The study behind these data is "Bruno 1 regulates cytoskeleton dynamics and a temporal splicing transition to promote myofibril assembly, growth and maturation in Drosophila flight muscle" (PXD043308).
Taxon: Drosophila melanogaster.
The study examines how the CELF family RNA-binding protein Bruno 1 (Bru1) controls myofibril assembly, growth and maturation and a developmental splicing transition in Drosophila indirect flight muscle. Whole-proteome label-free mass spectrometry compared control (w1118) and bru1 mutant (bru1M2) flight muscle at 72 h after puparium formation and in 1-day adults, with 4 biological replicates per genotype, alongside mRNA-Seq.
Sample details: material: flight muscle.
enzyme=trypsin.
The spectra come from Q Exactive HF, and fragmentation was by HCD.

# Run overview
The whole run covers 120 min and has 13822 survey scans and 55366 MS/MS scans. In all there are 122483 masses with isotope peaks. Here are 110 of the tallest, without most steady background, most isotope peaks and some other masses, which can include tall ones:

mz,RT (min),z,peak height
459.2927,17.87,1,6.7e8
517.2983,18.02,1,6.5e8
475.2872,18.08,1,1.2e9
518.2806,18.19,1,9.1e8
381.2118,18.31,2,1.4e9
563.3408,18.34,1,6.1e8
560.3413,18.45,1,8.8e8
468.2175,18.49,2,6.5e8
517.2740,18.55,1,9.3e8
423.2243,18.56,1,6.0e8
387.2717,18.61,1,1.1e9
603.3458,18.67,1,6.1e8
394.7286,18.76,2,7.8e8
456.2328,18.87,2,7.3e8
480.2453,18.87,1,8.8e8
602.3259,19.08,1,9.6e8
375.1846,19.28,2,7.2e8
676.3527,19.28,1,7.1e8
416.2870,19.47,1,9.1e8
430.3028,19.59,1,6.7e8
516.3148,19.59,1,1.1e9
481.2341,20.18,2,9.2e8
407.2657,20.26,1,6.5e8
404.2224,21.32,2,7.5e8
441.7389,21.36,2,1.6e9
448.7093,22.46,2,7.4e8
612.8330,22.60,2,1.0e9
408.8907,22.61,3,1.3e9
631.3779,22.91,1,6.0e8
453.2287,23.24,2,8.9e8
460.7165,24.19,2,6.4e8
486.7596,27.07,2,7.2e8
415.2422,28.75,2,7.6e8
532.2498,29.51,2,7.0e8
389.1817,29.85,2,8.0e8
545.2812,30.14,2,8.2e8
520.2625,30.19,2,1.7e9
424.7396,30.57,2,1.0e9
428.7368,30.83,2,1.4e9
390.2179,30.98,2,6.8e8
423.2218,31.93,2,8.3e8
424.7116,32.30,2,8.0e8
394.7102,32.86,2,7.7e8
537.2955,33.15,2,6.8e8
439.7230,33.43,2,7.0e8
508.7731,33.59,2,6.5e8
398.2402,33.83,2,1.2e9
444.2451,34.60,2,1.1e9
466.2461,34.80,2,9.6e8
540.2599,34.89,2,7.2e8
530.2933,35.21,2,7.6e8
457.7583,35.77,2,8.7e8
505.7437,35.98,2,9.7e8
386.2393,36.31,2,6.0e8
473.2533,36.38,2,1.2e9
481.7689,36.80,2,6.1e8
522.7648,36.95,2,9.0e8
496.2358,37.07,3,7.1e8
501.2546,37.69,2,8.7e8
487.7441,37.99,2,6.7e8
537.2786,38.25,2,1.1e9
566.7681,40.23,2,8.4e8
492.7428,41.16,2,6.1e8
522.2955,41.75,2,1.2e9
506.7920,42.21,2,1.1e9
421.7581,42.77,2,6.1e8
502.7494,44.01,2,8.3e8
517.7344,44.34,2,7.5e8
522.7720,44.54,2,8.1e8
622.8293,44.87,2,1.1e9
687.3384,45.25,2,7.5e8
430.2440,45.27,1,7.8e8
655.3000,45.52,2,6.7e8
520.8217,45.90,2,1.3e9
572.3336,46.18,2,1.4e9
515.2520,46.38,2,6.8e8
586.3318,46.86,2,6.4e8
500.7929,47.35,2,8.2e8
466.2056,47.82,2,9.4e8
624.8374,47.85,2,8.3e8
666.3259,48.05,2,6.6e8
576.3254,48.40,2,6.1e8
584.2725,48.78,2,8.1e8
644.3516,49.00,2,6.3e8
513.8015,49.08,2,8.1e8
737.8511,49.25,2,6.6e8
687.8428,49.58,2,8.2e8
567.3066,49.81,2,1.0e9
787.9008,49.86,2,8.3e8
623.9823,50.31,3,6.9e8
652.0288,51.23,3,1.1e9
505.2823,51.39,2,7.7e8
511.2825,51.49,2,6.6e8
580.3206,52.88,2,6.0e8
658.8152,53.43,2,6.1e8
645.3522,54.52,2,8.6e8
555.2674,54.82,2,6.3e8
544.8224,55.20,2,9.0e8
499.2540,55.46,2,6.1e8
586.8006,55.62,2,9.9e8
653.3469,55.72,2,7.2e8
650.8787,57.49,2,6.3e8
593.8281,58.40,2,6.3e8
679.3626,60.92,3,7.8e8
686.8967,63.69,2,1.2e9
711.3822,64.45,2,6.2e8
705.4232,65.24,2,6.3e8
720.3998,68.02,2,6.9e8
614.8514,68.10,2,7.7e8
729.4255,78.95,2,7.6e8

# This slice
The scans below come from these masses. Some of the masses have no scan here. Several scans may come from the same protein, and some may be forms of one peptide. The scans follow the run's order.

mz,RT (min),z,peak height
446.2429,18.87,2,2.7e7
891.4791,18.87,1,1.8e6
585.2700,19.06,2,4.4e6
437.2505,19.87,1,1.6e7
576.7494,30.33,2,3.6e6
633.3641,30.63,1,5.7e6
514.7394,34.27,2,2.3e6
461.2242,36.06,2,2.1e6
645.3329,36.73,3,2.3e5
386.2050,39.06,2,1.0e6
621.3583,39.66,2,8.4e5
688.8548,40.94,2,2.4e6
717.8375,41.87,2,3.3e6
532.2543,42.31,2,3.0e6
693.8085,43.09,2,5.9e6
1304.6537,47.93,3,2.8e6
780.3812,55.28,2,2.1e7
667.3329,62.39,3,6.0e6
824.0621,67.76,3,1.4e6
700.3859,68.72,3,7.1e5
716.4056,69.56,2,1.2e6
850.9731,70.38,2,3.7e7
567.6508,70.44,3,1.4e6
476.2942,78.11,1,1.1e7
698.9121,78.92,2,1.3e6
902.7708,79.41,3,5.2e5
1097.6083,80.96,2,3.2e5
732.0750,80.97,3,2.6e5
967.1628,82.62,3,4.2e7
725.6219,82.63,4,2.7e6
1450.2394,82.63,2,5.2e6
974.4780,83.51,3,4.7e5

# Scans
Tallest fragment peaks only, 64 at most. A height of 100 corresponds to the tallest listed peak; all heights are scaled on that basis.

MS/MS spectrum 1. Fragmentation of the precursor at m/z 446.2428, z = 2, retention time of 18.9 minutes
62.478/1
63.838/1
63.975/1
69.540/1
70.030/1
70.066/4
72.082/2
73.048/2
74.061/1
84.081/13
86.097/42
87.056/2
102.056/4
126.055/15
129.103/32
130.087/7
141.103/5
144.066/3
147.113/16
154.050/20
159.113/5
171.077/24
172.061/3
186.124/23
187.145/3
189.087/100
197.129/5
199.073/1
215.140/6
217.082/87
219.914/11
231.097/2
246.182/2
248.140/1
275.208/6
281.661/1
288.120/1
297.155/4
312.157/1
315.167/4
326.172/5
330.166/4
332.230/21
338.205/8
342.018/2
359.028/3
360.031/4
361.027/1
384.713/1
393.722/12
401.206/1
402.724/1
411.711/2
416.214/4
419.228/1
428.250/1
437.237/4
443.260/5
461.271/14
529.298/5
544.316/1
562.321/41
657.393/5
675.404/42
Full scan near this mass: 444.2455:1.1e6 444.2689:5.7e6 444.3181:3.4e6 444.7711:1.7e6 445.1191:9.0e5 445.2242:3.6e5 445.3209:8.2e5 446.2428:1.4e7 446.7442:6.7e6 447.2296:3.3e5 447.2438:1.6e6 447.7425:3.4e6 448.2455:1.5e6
Putative peptide: SELTEGKK
Posterior probability: 99%
From: Elongation factor Tu (mEFTu1, A1Z9E3)
Labelled peaks:
- imm. T, 74.061
- imm. K-NH3, 84.081
- imm. L/I, 86.097
- imm. E, 102.056
- y(1)-H2O, 129.103
- y(1)-NH3, 130.087
- y(1), 147.113
- int(GK), 186.124
- int(LT-CO), 187.145
- a(2), 189.087
- int(LT-H2O), 197.129
- b(2)-H2O, 199.073
- int(LT), 215.140
- b(2), 217.082
- int(TE), 231.097
- y(2), 275.208
- y(5)(2+), 281.661
- int(TEG), 288.120
- int(EGK-H2O), 297.155
- b(3)-H2O, 312.157
- int(EGK), 315.167
- b(3), 330.166
- y(3), 332.230
- y(6)(2+), 338.205
- y(7)-H2O(2+), 393.722
- int(LTEG), 401.206
- y(7)(2+), 402.724
- int(TEGK), 416.214
- precursor-H2O(2+), 437.237
- y(4)-H2O, 443.260
- y(4), 461.271
- y(5), 562.321
- y(6)-H2O, 657.393
- y(6), 675.404

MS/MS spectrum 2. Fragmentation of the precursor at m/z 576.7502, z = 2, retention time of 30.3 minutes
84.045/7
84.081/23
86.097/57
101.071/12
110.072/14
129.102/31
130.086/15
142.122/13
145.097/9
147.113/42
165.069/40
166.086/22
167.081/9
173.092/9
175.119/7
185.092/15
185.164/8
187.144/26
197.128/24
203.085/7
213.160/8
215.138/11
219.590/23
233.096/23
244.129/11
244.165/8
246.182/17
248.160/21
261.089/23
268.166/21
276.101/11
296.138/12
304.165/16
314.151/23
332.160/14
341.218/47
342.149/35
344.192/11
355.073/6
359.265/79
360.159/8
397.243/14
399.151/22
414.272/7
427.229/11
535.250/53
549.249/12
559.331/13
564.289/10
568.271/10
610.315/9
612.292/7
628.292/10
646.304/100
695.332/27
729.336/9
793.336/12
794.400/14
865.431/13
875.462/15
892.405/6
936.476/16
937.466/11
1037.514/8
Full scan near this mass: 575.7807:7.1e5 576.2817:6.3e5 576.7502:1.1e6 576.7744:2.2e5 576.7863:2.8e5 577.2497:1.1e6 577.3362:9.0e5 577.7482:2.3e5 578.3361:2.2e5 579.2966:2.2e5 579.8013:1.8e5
Putative peptide: EMVM(+15.99)PGEDTK
Posterior probability: 99%
From: Elongation factor Tu (mEFTu1, A1Z9E3)
Labelled peaks:
- imm. E-H2O, 84.045
- imm. K-NH3, 84.081
- y(1)-H2O, 129.102
- y(1)-NH3, 130.086
- y(1), 147.113
- a(2), 233.096
- y(2), 248.160
- b(2), 261.089
- a(3), 332.160
- b(3)-H2O, 342.149
- b(3), 360.159
- int(PGED), 399.151
- y(5), 549.249
- y(6)-H2O, 628.292
- y(6), 646.304
- y(7)-CH4SO, 729.336
- y(7), 793.336
- y(8), 892.405

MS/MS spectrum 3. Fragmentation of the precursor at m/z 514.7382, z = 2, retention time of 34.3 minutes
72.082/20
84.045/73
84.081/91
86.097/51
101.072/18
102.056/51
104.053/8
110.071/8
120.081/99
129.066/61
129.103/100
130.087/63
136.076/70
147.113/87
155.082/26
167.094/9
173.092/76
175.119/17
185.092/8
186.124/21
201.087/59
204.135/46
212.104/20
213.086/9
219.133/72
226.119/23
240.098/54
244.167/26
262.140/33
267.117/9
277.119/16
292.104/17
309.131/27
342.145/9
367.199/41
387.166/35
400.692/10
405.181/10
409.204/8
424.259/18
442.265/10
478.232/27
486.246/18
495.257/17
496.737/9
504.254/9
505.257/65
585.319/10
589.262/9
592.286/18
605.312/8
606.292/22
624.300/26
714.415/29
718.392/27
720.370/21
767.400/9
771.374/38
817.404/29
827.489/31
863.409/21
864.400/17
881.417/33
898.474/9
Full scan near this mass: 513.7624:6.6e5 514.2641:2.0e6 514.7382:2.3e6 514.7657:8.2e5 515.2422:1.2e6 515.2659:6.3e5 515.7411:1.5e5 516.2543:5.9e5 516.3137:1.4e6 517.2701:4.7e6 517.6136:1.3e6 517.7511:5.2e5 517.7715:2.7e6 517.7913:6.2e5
Putative peptide: EQFEQYGK
Posterior probability: 99%
From: Syncrip, isoform J (Syp, A0A0B4KHT5)
Labelled peaks:
- imm. E-H2O, 84.045
- imm. K-NH3, 84.081
- imm. Q, 101.072
- a(1), 102.056
- imm. F, 120.081
- y(1)-H2O, 129.103
- y(1)-NH3, 130.087
- imm. Y, 136.076
- y(1), 147.113
- y(2)-H2O, 186.124
- y(2), 204.135
- b(2)-H2O, 240.098
- y(3), 367.199
- b(3)-H2O, 387.166
- b(3), 405.181
- y(4)-NH3, 478.232
- y(4), 495.257
- y(5)-H2O, 606.292
- y(5), 624.300
- y(6), 771.374
- y(7)-H2O, 881.417

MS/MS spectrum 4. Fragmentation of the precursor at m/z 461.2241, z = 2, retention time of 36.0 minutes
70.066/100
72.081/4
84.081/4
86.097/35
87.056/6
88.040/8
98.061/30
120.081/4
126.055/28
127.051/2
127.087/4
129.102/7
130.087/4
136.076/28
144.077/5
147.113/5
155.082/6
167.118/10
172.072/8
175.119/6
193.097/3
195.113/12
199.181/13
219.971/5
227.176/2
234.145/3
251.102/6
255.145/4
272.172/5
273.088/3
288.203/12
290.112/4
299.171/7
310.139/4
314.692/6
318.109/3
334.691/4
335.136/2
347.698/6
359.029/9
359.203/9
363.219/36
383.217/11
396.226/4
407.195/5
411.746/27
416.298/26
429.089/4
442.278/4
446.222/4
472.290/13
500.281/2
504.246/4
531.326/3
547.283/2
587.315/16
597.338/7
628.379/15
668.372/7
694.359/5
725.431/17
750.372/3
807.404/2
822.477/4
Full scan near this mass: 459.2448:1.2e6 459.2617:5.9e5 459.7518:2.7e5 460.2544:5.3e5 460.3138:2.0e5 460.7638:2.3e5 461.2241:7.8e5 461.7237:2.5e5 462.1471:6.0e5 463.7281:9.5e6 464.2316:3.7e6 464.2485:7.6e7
Putative peptide: NGYDLSPR
Posterior probability: 99%
From: Proteasome subunit beta (Prosbeta4, Q9VJJ0)
Labelled peaks:
- imm. P, 70.066
- imm. L/I, 86.097
- a(1), 87.056
- imm. D, 88.040
- imm. Y, 136.076
- a(2), 144.077
- b(2), 172.072
- y(1), 175.119
- y(2)-NH3, 255.145
- y(2), 272.172
- b(3)-NH3, 318.109
- b(3), 335.136
- y(3), 359.203
- y(4), 472.290
- y(5), 587.315
- y(6), 750.372
- y(7), 807.404

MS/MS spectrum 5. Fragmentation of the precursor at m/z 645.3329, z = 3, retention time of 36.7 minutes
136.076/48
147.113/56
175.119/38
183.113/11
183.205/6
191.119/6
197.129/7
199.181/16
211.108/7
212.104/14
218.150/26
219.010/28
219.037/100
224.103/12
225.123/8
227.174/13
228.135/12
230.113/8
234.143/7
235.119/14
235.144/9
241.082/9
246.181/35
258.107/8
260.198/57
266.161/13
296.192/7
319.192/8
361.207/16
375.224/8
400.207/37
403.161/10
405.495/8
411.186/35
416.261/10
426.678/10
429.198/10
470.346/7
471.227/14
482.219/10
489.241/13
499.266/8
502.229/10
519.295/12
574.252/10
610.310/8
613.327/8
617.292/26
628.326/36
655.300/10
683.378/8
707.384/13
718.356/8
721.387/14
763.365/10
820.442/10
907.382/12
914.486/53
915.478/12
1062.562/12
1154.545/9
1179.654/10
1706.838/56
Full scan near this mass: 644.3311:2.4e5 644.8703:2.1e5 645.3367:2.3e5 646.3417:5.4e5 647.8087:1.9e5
Putative peptide: QEYVPHHKPVVEDDIK at M+1
Posterior probability: 99%
From: NAD-dependent protein deacylase Sirt4 (Sirt4, Q8IRR5)
Labelled peaks:
- imm. Y, 136.076
- y(1), 147.113
- a(2), 230.113
- b(2)-NH3, 241.082
- b(2), 258.107
- y(2), 260.198
- y(3), 375.224
- y(7)-H2O(2+), 400.207
- b(3)-H2O, 403.161
- b(4)-H2O, 502.229
- b(5), 617.292
- y(12)(2+), 707.384
- y(6), 718.356
- y(8), 914.486
- y(10), 1179.654

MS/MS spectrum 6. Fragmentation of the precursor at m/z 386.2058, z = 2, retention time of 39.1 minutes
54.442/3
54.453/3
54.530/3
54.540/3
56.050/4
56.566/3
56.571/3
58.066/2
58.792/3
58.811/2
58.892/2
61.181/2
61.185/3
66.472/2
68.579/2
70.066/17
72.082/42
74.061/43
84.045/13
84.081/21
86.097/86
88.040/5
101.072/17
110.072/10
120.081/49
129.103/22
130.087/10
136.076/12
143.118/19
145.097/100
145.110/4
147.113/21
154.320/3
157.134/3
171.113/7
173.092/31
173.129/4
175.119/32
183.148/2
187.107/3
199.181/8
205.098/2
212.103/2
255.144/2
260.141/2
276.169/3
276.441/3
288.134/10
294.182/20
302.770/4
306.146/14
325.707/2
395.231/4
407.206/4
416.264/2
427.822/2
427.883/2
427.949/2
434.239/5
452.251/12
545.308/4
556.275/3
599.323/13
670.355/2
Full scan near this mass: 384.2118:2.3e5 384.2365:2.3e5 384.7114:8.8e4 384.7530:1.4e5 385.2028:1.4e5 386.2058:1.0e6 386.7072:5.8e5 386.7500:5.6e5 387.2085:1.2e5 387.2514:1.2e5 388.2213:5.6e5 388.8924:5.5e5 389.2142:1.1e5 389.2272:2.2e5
Putative peptide: TAFGTFK
Posterior probability: 99%
From: SD08189p (Dmel\CG5646, Q9VB24)
Labelled peaks:
- a(1), 74.061
- imm. K-NH3, 84.081
- imm. F, 120.081
- y(1)-H2O, 129.103
- y(1)-NH3, 130.087
- a(2), 145.097
- y(1), 147.113
- b(2), 173.092
- int(FG), 205.098
- y(2)-H2O, 276.169
- int(FGT-H2O), 288.134
- y(2), 294.182
- int(FGT), 306.146
- y(3), 395.231
- y(4)-H2O, 434.239
- y(4), 452.251
- y(5), 599.323
- y(6), 670.355

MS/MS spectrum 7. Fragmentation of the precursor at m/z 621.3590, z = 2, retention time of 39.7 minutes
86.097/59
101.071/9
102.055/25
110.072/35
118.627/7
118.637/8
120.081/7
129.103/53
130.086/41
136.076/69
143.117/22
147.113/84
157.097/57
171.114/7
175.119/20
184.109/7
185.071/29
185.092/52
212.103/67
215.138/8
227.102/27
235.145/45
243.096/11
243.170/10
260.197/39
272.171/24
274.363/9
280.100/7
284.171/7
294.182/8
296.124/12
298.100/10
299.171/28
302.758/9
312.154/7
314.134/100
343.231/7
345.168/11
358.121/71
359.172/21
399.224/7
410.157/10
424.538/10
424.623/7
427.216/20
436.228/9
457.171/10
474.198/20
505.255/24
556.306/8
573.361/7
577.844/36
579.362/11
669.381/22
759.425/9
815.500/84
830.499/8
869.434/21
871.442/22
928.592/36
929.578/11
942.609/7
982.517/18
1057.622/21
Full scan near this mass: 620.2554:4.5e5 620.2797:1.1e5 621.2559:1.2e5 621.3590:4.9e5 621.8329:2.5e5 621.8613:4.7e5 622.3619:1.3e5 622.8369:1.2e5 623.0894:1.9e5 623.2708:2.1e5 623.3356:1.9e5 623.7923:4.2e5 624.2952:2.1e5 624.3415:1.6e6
Putative peptide: SPEIGK(+57.02)EAILK
Posterior probability: 70%
Could also be: something unlisted (30%)
From: Elongation factor Tu (mEFTu1, A1Z9E3), if the peptide is right
Labelled peaks:
- imm. L/I, 86.097
- imm. E, 102.055
- y(1)-H2O, 129.103
- y(1)-NH3, 130.086
- int(IG-CO), 143.117
- y(1), 147.113
- a(2), 157.097
- int(IG), 171.114
- b(2), 185.092
- int(PE), 227.102
- y(2)-NH3, 243.170
- y(2), 260.197
- b(3)-H2O, 296.124
- b(3), 314.134
- a(4), 399.224
- b(4), 427.216
- y(5), 573.361
- y(10)(2+), 577.844
- y(7), 815.500
- b(8), 869.434
- y(8), 928.592
- b(9), 982.517
- y(9), 1057.622

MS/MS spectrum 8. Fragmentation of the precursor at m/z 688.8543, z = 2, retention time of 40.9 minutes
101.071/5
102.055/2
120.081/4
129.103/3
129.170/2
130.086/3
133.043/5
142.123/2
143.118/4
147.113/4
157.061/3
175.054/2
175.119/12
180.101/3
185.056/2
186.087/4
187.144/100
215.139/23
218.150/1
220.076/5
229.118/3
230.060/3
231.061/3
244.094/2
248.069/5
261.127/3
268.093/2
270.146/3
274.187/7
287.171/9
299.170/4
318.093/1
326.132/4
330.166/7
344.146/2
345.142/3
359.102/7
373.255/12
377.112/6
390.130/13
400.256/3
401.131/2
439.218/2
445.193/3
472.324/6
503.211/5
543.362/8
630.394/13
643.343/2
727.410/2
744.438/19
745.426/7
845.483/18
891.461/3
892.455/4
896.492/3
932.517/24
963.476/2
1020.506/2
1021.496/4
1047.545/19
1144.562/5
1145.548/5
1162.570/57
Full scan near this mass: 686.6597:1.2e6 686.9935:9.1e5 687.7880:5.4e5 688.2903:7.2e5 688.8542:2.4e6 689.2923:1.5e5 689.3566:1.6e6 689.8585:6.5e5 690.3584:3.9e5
Putative peptide: TLDDSTNSAVVVR
Posterior probability: 99%
From: Dystroglycan 1 (Dg, A0A0C4DHF6)
Labelled peaks:
- y(1), 175.119
- a(2), 187.144
- b(2), 215.139
- int(LD), 229.118
- int(DD), 231.061
- y(2), 274.187
- int(DDS), 318.093
- b(3), 330.166
- int(LDD), 344.146
- y(3), 373.255
- b(4), 445.193
- y(4), 472.324
- y(5), 543.362
- y(6), 630.394
- y(7)-NH3, 727.410
- y(7), 744.438
- y(8), 845.483
- y(9), 932.517
- y(10), 1047.545
- y(11)-H2O, 1144.562
- y(11)-NH3, 1145.548
- y(11), 1162.570

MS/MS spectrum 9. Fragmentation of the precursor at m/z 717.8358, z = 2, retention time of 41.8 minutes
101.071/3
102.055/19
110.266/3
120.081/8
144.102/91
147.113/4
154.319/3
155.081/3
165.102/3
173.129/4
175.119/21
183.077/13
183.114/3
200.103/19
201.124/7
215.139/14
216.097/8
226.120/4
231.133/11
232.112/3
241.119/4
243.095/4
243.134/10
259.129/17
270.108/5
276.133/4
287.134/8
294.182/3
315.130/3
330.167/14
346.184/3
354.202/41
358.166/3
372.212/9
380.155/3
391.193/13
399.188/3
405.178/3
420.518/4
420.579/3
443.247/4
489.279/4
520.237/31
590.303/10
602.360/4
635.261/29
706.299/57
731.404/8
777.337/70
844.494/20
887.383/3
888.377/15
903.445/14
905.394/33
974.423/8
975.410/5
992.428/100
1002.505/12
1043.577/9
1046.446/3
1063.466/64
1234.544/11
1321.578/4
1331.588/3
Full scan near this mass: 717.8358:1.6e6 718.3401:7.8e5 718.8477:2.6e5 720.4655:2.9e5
Putative peptide: none found

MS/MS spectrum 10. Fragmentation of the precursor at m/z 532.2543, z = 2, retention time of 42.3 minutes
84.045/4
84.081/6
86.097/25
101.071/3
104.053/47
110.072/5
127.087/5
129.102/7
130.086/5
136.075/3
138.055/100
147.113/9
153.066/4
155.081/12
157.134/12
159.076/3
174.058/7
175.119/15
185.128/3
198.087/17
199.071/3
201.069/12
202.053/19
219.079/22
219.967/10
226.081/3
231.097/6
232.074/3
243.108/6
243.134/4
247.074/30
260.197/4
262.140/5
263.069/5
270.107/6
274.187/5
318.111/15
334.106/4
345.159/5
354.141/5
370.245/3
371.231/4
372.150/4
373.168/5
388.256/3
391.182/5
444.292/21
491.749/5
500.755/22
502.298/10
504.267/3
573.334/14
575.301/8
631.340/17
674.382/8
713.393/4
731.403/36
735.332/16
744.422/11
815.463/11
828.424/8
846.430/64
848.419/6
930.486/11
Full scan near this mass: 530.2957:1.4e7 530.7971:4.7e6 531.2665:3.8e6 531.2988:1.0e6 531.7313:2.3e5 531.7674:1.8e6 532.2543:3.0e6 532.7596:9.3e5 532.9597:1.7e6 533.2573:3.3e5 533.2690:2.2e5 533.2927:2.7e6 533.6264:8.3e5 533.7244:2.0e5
Putative peptide: GSALC(+57.02)ALEDK
Posterior probability: 90%
From: Elongation factor Tu (mEFTu1, A1Z9E3)
Labelled peaks:
- imm. E-H2O, 84.045
- imm. K-NH3, 84.081
- imm. L/I, 86.097
- y(1)-H2O, 129.102
- y(1)-NH3, 130.086
- y(1), 147.113
- b(3)-H2O, 198.087
- y(2), 262.140
- y(3)-H2O, 373.168
- y(3), 391.182
- y(4), 504.267
- y(5), 575.301
- y(6), 735.332
- y(7), 848.419
Another precursor seems to contribute: MDALENQLK/2 at m/z 531.27, with b(2) 247.074, y(2) 260.197, b(3) 318.111, y(3) 388.256, y(4) 502.298, y(5) 631.340, y(6) 744.422, y(7) 815.463, y(8) 930.486

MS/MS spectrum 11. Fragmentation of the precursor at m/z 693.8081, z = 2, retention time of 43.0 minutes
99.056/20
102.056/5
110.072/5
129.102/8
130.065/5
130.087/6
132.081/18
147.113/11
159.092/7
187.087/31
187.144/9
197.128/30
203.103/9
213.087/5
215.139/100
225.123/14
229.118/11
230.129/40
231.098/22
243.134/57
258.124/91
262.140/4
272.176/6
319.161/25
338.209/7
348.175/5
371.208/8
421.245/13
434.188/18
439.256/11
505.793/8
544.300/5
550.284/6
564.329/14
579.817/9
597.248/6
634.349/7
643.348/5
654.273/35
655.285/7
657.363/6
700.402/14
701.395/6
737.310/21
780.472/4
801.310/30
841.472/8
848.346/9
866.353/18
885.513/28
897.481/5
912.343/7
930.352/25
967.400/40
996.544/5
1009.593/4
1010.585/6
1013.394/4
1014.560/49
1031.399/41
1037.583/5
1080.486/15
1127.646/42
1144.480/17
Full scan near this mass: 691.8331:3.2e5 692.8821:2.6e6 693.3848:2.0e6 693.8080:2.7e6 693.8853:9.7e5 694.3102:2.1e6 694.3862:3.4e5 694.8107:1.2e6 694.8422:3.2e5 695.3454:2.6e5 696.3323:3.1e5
Putative peptide: ELLTEM(+15.99)GYDGDK
Posterior probability: 99%
From: Elongation factor Tu (mEFTu1, A1Z9E3)
Labelled peaks:
- a(1), 102.056
- y(1)-H2O, 129.102
- y(1)-NH3, 130.087
- y(1), 147.113
- a(2), 215.139
- b(2)-H2O, 225.123
- b(2), 243.134
- y(2), 262.140
- y(3), 319.161
- b(3)-H2O, 338.209
- y(4), 434.188
- b(4)-H2O, 439.256
- y(5), 597.248
- y(6), 654.273
- y(7)-CH4SO, 737.310
- y(7), 801.310
- y(8)-CH4SO, 866.353
- y(8)-H2O, 912.343
- y(8), 930.352
- y(9)-CH4SO, 967.400
- y(9)-H2O, 1013.394
- y(9), 1031.399
- y(10)-CH4SO, 1080.486
- y(10), 1144.480

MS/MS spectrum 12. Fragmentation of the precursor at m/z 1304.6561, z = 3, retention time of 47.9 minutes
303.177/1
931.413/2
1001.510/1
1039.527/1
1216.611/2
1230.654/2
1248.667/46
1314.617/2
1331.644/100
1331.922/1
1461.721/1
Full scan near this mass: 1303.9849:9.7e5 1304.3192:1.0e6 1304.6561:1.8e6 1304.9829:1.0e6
Putative peptide: SIFRGSWMLVARAVPFNAATFLGYEYALEWC(+57.02)QR at M+2
Posterior probability: 55%
Could also be: something unlisted (45%)
From: SD08189p (Dmel\CG5646, Q9VB24), if the peptide is right
Labelled peaks:
- y(2), 303.177
- b(11)-H2O, 1230.654
- b(11), 1248.667
- y(22)(2+), 1331.644

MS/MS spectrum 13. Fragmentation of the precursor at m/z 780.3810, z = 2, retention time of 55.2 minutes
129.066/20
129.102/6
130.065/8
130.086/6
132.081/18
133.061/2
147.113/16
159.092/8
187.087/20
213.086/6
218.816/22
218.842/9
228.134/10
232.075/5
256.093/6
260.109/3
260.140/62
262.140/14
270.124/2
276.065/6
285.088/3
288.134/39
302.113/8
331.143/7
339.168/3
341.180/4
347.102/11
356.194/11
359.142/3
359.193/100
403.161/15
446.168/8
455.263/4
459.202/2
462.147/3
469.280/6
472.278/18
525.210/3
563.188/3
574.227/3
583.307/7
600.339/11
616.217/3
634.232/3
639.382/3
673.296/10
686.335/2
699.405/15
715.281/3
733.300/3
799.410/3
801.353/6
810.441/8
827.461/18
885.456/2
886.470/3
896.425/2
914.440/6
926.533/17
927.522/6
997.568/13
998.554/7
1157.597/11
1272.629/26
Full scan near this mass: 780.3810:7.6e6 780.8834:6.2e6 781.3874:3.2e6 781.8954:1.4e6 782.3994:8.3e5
Putative peptide: TWDC(+57.02)AVQVQIPDK
Posterior probability: 99%
From: Elongation factor Tu (mEFTu1, A1Z9E3)
Labelled peaks:
- y(1)-H2O, 129.102
- y(1)-NH3, 130.086
- y(1), 147.113
- imm. W, 159.092
- int(PD), 213.086
- int(VQ), 228.134
- int(C(+57.02)A), 232.075
- a(2), 260.140
- y(2), 262.140
- b(2)-H2O, 270.124
- int(DC(+57.02)), 276.065
- b(2), 288.134
- int(WD), 302.113
- int(C(+57.02)AV), 331.143
- y(3)-H2O, 341.180
- int(DC(+57.02)A), 347.102
- int(QVQ), 356.194
- y(3), 359.193
- b(3), 403.161
- int(DC(+57.02)AV), 446.168
- int(VQVQ), 455.263
- int(C(+57.02)AVQ), 459.202
- int(WDC(+57.02)), 462.147
- int(QVQI), 469.280
- y(4), 472.278
- b(4), 563.188
- y(5)-NH3, 583.307
- y(5), 600.339
- b(5)-H2O, 616.217
- b(5), 634.232
- y(6), 699.405
- b(6)-H2O, 715.281
- b(6), 733.300
- y(7)-NH3, 810.441
- y(7), 827.461
- y(8), 926.533
- y(9), 997.568
- y(10), 1157.597
- y(11), 1272.629

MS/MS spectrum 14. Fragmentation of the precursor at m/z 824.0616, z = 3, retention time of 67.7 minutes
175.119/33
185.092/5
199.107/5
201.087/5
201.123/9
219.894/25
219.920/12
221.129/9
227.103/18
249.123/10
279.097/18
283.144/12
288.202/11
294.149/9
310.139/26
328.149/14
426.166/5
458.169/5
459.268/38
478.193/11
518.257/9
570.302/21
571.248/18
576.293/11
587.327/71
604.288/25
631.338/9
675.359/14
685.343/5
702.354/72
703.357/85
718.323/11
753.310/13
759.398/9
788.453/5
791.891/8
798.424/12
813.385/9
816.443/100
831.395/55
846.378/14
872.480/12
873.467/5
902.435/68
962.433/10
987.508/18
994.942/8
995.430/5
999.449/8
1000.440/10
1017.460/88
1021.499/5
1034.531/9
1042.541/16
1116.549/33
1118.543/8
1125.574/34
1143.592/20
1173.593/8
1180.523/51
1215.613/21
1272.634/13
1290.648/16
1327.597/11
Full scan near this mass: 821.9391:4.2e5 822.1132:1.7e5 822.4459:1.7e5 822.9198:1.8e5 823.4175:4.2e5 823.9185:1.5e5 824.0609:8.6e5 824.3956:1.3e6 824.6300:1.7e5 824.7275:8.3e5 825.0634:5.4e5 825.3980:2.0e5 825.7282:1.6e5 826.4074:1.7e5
Putative peptide: AFTFHVLPETFYDAEDQGNLR
Posterior probability: 99%
From: Dystroglycan 1 (Dg, A0A0C4DHF6)
Labelled peaks:
- y(1), 175.119
- int(PE-CO), 199.107
- int(AE), 201.087
- int(FT-CO), 221.129
- int(PE), 227.103
- int(FT), 249.123
- int(YD), 279.097
- y(2), 288.202
- int(PET-H2O), 310.139
- int(PET), 328.149
- int(FYD), 426.166
- y(4), 459.268
- y(5)-NH3, 570.302
- a(5), 576.293
- y(5), 587.327
- b(5), 604.288
- a(6), 675.359
- b(6)-H2O, 685.343
- y(6), 702.354
- b(6), 703.357
- int(PETFYD), 753.310
- b(7)-H2O, 798.424
- y(7)-H2O, 813.385
- b(7), 816.443
- y(7), 831.395
- y(8), 902.435
- y(9)-H2O, 999.449
- y(9)-NH3, 1000.440
- y(9), 1017.460
- b(9), 1042.541
- b(10)-H2O, 1125.574
- b(10), 1143.592
- y(10), 1180.523
- b(11)-H2O, 1272.634
- b(11), 1290.648
- y(11), 1327.597
Another precursor seems to contribute: LSTEVEDLQLEVDR/2 at m/z 823.42, with b(2) 201.123, y(4) 518.257, y(5) 631.338, y(6) 759.398, y(7) 872.480, y(8) 987.508, y(9) 1116.549

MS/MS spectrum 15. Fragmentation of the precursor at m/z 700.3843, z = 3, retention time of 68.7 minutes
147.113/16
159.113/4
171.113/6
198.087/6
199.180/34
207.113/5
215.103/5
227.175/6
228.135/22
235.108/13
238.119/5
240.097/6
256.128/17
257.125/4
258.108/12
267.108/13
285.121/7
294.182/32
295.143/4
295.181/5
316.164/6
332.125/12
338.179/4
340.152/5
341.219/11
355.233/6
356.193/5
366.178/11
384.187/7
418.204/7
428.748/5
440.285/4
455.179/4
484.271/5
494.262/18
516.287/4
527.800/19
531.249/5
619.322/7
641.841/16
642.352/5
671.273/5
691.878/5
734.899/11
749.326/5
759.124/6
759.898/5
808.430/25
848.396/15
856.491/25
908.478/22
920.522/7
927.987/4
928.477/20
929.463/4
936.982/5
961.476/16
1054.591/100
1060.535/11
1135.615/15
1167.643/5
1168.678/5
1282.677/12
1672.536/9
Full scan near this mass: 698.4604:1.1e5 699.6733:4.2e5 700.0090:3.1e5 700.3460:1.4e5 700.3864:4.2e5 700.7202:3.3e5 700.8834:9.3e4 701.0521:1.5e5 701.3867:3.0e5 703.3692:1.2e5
Putative peptide: LLQEVDSFIPTPVRELDK
Posterior probability: 85%
Could also be: something unlisted (15%)
From: Elongation factor Tu (mEFTu1, A1Z9E3)
Labelled peaks:
- y(1), 147.113
- a(2), 199.180
- b(2), 227.175
- b(3), 355.233
- y(7)(2+), 428.748
- b(4), 484.271
- y(9)(2+), 527.800
- y(5)-H2O, 642.352
- y(14)(2+), 808.430
- y(7), 856.491
- y(16)-H2O(2+), 927.987
- y(16)-NH3(2+), 928.477
- y(16)(2+), 936.982
- y(9), 1054.591

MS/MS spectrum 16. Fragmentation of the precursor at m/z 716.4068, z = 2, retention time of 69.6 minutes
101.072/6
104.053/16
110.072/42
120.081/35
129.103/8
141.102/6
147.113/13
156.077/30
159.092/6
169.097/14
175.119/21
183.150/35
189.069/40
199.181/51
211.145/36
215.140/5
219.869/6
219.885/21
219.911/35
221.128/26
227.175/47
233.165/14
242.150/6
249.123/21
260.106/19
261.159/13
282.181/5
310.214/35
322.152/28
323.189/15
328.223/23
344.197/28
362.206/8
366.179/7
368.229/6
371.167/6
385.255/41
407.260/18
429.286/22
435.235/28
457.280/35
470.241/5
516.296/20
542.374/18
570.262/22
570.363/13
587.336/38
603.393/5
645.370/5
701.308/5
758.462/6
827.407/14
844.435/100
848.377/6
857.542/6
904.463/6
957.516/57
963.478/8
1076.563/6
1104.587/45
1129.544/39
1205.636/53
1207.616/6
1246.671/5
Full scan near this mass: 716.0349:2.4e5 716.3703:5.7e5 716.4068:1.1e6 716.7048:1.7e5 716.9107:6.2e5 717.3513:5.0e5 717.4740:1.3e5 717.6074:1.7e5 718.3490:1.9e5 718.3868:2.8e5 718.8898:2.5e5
Putative peptide: LLTFIQEAMPLR
Posterior probability: 99%
From: MIP26555p1 (Dmel\CG5958, Q9VM12)
Labelled peaks:
- imm. Q, 101.072
- imm. M, 104.053
- imm. F, 120.081
- y(1), 175.119
- int(PL-CO), 183.150
- a(2), 199.181
- int(PL), 211.145
- int(LT), 215.140
- int(TF-CO), 221.128
- b(2), 227.175
- int(FI-CO), 233.165
- int(IQ), 242.150
- int(TF), 249.123
- int(FI), 261.159
- b(3)-H2O, 310.214
- b(3), 328.223
- int(LTF-H2O), 344.197
- int(LTF), 362.206
- y(3)-NH3, 368.229
- y(3), 385.255
- b(4)-H2O, 457.280
- y(4), 516.296
- b(5)-H2O, 570.363
- y(5), 587.336
- y(7)-NH3, 827.407
- y(7), 844.435
- y(8), 957.516
- y(9), 1104.587
- y(10), 1205.636

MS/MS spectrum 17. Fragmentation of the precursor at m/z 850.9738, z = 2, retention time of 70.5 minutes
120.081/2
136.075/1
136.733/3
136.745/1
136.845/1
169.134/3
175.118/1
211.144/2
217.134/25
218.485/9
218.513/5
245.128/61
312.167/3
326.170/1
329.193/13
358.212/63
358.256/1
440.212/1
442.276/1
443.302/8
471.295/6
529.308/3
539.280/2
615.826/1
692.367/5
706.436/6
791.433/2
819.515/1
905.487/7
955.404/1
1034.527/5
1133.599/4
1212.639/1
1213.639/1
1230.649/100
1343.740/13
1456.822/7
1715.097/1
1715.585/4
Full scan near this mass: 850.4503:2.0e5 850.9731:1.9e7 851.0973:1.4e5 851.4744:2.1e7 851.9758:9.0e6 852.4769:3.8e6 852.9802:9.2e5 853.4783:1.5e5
Putative peptide: PFLLPVENVYSIPGR
Posterior probability: 99%
From: Elongation factor Tu (mEFTu1, A1Z9E3)
Labelled peaks:
- imm. F, 120.081
- imm. Y, 136.075
- y(1), 175.118
- int(LP), 211.144
- a(2), 217.134
- b(2), 245.128
- y(3)-NH3, 312.167
- int(PVE), 326.170
- y(3), 329.193
- b(3), 358.212
- int(PVEN), 440.212
- y(4), 442.276
- a(4), 443.302
- b(4), 471.295
- y(5), 529.308
- int(PVENV), 539.280
- y(11)(2+), 615.826
- y(6), 692.367
- y(7), 791.433
- y(8), 905.487
- y(9), 1034.527
- y(10), 1133.599
- y(11)-H2O, 1212.639
- y(11)-H2O M+1, 1213.639
- y(11), 1230.649
- y(12), 1343.740
- y(13), 1456.822

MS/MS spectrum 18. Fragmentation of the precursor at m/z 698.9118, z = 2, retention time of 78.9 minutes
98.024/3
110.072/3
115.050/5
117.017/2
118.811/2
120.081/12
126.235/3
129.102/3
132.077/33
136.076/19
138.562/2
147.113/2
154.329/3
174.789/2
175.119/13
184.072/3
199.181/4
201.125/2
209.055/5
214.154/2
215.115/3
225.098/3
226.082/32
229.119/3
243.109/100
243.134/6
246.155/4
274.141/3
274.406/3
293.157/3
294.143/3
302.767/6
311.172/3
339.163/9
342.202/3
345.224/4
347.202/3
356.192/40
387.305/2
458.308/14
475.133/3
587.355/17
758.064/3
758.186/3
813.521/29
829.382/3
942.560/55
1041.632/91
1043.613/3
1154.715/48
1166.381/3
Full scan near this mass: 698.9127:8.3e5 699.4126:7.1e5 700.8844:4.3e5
Putative peptide: NQIVELIEIVAR
Posterior probability: 99%
From: Protein unc-13 homolog 4B (stac, Q9VBY8)
Labelled peaks:
- y(1), 175.119
- int(VE-CO), 201.125
- a(2), 215.115
- b(2)-H2O, 225.098
- b(2)-NH3, 226.082
- int(VE), 229.119
- b(2), 243.109
- int(EL), 243.134
- y(2), 246.155
- b(3)-NH3, 339.163
- int(IVE), 342.202
- y(3), 345.224
- b(3), 356.192
- y(4), 458.308
- y(5), 587.355
- y(7), 813.521
- y(8), 942.560
- y(9), 1041.632
- y(10), 1154.715

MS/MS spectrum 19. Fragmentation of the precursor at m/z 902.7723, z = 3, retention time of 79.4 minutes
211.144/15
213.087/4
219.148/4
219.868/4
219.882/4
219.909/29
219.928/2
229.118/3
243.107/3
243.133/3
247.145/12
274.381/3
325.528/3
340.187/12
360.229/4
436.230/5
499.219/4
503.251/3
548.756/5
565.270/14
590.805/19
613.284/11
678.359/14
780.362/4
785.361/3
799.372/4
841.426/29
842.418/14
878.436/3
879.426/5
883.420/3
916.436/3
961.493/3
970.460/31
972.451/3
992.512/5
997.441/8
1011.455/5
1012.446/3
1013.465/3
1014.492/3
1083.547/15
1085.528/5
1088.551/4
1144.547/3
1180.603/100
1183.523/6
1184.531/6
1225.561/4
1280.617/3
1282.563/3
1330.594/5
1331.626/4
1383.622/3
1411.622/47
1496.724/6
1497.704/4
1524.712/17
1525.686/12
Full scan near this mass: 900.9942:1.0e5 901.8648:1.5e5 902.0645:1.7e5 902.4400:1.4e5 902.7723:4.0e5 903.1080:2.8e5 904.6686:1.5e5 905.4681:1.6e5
Putative peptide: DAPDMIRPDGDVEIPLEYIENFR at M+2
Posterior probability: 99%
From: NAD-dependent protein deacylase Sirt4 (Sirt4, Q8IRR5)
Labelled peaks:
- int(IP), 211.144
- int(PD), 213.087
- int(VE), 229.118
- int(EI), 243.133
- int(EIP), 340.187
- y(3), 436.230
- int(PLEY), 503.251
- y(4), 565.270
- y(9)(2+), 590.805
- y(5), 678.359
- b(7), 799.372
- y(6), 841.426
- b(8)-H2O, 878.436
- y(7), 970.460
- b(9), 1011.455
- y(8), 1083.547
- y(9), 1180.603
- b(11), 1183.523
- b(11) M+1, 1184.531
- b(12), 1282.563
- a(13), 1383.622
- b(13), 1411.622
- b(14), 1524.712

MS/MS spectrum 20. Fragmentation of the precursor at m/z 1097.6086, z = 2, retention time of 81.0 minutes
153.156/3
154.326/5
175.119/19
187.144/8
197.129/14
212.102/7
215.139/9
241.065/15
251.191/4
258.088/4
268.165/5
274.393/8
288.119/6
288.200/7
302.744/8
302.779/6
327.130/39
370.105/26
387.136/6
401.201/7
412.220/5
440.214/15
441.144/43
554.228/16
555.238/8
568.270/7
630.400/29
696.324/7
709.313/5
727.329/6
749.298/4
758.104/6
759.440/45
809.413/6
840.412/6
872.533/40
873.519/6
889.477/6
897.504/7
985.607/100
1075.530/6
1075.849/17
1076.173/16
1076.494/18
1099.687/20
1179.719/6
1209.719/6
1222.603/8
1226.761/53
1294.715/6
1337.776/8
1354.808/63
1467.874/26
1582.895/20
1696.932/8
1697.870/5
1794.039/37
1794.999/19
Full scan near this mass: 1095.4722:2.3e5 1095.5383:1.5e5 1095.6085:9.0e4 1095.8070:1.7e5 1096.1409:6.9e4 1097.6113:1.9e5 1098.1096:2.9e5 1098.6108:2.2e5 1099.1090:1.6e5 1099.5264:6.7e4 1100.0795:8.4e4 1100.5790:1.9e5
Putative peptide: LTADPNDLQQILLETQLLR
Posterior probability: 99%
From: Extended synaptotagmin-like protein 2, isoform C (Esyt2, A0A0B4K6F9)
Labelled peaks:
- y(1), 175.119
- a(2), 187.144
- b(2)-H2O, 197.129
- int(PN), 212.102
- b(2), 215.139
- b(3)-H2O, 268.165
- int(TAD), 288.119
- y(2), 288.200
- int(DPN), 327.130
- b(4), 401.201
- int(PNDL), 440.214
- int(PNDLQ), 568.270
- y(5), 630.400
- b(7)-H2O, 709.313
- b(7), 727.329
- y(6), 759.440
- b(8), 840.412
- y(7), 872.533
- y(15)(2+), 897.504
- y(8), 985.607
- y(10)-NH3, 1209.719
- y(10), 1226.761
- y(11)-NH3, 1337.776
- y(11), 1354.808
- y(12), 1467.874
- y(13), 1582.895
- y(14), 1696.932
- y(15), 1794.039

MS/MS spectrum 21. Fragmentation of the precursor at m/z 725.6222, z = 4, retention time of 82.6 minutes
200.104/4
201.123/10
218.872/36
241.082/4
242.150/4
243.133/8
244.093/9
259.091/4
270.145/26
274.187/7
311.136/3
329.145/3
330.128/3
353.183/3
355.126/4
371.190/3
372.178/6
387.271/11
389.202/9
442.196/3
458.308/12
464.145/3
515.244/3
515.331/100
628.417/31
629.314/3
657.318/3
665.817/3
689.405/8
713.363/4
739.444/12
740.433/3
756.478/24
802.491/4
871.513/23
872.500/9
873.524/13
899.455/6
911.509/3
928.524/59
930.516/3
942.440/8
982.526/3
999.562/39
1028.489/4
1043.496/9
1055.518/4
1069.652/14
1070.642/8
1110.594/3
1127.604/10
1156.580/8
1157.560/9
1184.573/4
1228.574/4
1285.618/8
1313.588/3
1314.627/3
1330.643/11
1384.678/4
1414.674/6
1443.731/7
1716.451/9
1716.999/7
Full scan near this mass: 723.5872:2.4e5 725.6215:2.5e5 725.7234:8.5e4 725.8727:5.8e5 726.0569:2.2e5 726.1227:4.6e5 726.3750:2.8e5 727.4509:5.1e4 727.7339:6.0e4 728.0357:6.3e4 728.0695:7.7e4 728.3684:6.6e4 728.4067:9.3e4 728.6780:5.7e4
Putative peptide: STVTGVEMFHQILEEAQAGDQLGALVR
Posterior probability: 99%
From: Elongation factor Tu (mEFTu1, A1Z9E3)
Labelled peaks:
- int(AQ), 200.104
- int(TV), 201.123
- int(EE-H2O), 241.082
- int(QI), 242.150
- int(LE), 243.133
- int(DQ), 244.093
- int(EE), 259.091
- b(3)-H2O, 270.145
- y(2), 274.187
- int(EAQ-H2O), 311.136
- int(EAQ), 329.145
- int(EEA), 330.128
- b(4)-H2O, 371.190
- int(LEE), 372.178
- y(3), 387.271
- b(4), 389.202
- y(4), 458.308
- y(5), 515.331
- y(6), 628.417
- b(12)-NH3(2+), 657.318
- b(12)(2+), 665.817
- b(13)-H2O(2+), 713.363
- y(7)-NH3, 739.444
- y(7), 756.478
- y(8), 871.513
- y(9)-NH3, 911.509
- y(9), 928.524
- b(17)-NH3(2+), 942.440
- y(10)-NH3, 982.526
- y(10), 999.562
- y(11)-NH3, 1110.594
- y(11), 1127.604
- b(22)-NH3(2+), 1184.573
- b(12), 1330.643
- b(13), 1443.731

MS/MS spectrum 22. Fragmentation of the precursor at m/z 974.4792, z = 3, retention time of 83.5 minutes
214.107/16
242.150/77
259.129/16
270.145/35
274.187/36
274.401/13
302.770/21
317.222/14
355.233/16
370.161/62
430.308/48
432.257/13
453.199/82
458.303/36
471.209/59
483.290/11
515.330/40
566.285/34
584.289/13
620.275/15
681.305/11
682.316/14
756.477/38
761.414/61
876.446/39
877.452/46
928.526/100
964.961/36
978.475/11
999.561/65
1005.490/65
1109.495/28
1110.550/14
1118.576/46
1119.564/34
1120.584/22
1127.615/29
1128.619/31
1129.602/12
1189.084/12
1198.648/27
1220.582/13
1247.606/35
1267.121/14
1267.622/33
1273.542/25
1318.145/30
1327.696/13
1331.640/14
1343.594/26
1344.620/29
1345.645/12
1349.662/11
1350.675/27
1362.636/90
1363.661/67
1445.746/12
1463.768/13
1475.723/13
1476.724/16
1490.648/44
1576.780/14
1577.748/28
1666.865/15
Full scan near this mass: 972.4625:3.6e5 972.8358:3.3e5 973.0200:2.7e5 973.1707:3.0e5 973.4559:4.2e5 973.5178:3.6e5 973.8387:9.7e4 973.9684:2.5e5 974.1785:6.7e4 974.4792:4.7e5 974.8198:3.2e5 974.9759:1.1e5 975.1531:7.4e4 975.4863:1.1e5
Putative peptide: STVTGVEMFHQILEEAQAGDQLGALVR + a sodium ion in place of a proton (+21.982 Da) (site open)
Posterior probability: 40%
Could also be: something unlisted (60%)
From: Elongation factor Tu (mEFTu1, A1Z9E3), if the peptide is right
Labelled peaks:
- int(LGA), 242.150
- b(3)-H2O, 270.145
- y(2), 274.187
- int(QIL), 355.233
- y(4), 458.303
- y(5), 515.330
- b(11)(2+), 620.275
- y(7), 756.477
- y(9), 928.526
- y(10), 999.561
- y(11), 1127.615
- y(11) M+1, 1128.619
- y(21)(2+), 1189.084
- y(12), 1198.648
- y(23)(2+), 1267.121
- y(23)(2+) M+1, 1267.622
- y(13), 1327.696
- b(14)-NH3, 1577.748

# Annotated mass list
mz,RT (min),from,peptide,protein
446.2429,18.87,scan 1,SELTEGKK,mEFTu1
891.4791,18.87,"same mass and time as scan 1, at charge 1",SELTEGKK,mEFTu1
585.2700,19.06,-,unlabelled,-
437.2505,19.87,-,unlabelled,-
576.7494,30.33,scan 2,EMVM(+15.99)PGEDTK,mEFTu1
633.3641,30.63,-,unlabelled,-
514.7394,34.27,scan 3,EQFEQYGK,Syp
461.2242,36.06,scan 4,NGYDLSPR,Prosbeta4
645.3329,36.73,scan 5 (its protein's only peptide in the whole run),QEYVPHHKPVVEDDIK at M+1,Sirt4 (rests on one peptide)
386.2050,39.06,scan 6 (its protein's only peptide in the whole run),TAFGTFK,SD08189p (Q9VB24) (rests on one peptide)
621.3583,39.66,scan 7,SPEIGK(+57.02)EAILK (uncertain),"mEFTu1, if the peptide is right"
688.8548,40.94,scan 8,TLDDSTNSAVVVR,Dystroglycan 1 (A0A0C4DHF6)
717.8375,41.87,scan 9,unlabelled,-
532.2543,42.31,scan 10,GSALC(+57.02)ALEDK,mEFTu1
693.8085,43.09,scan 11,ELLTEM(+15.99)GYDGDK,mEFTu1
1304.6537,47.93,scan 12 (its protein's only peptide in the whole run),SIFRGSWMLVARAVPFNAATFLGYEYALEWC(+57.02)QR at M+2 (uncertain),"SD08189p (Q9VB24), if the peptide is right (rests on one peptide)"
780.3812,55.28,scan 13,TWDC(+57.02)AVQVQIPDK,mEFTu1
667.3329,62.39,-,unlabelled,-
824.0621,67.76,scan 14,AFTFHVLPETFYDAEDQGNLR,Dystroglycan 1 (A0A0C4DHF6)
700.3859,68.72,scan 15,LLQEVDSFIPTPVRELDK,mEFTu1
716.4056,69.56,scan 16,LLTFIQEAMPLR,MIP26555p1 (Q9VM12)
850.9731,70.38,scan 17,PFLLPVENVYSIPGR,mEFTu1
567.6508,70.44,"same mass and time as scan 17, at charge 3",PFLLPVENVYSIPGR,mEFTu1
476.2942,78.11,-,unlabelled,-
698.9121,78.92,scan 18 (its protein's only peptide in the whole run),NQIVELIEIVAR,stac (rests on one peptide)
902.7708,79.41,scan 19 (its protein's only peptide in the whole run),DAPDMIRPDGDVEIPLEYIENFR at M+2,Sirt4 (rests on one peptide)
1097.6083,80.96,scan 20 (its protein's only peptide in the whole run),LTADPNDLQQILLETQLLR,Esyt2 (rests on one peptide)
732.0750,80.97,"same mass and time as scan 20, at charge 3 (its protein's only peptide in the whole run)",LTADPNDLQQILLETQLLR,Esyt2 (rests on one peptide)
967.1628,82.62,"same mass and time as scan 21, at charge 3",STVTGVEMFHQILEEAQAGDQLGALVR,mEFTu1
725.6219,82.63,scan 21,STVTGVEMFHQILEEAQAGDQLGALVR,mEFTu1
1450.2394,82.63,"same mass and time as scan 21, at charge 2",STVTGVEMFHQILEEAQAGDQLGALVR,mEFTu1
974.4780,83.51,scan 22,STVTGVEMFHQILEEAQAGDQLGALVR with a sodium ion in place of a proton (+21.982 Da); the site is not settled (only a guess),"mEFTu1, if the peptide is right"

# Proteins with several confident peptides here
- Scans 1, 2, 10, 11, 13, 15, 17 and 21: 8 peptides of Elongation factor Tu (mEFTu1, A1Z9E3). These scans cover residues 225-236, 242-251, 263-295, 325-351, 406-428 and 472-479 of its 489 residues. Scans 7 and 22 may belong here too.
- Scans 5 and 19: 2 peptides of NAD-dependent protein deacylase Sirt4 (Sirt4, Q8IRR5). These scans cover residues 21-36 and 185-207 of its 312 residues.
- Scans 8 and 14: 2 peptides of Dystroglycan 1 (Dg, A0A0C4DHF6). These scans cover residues 669-689 and 789-801 of its 1262 residues.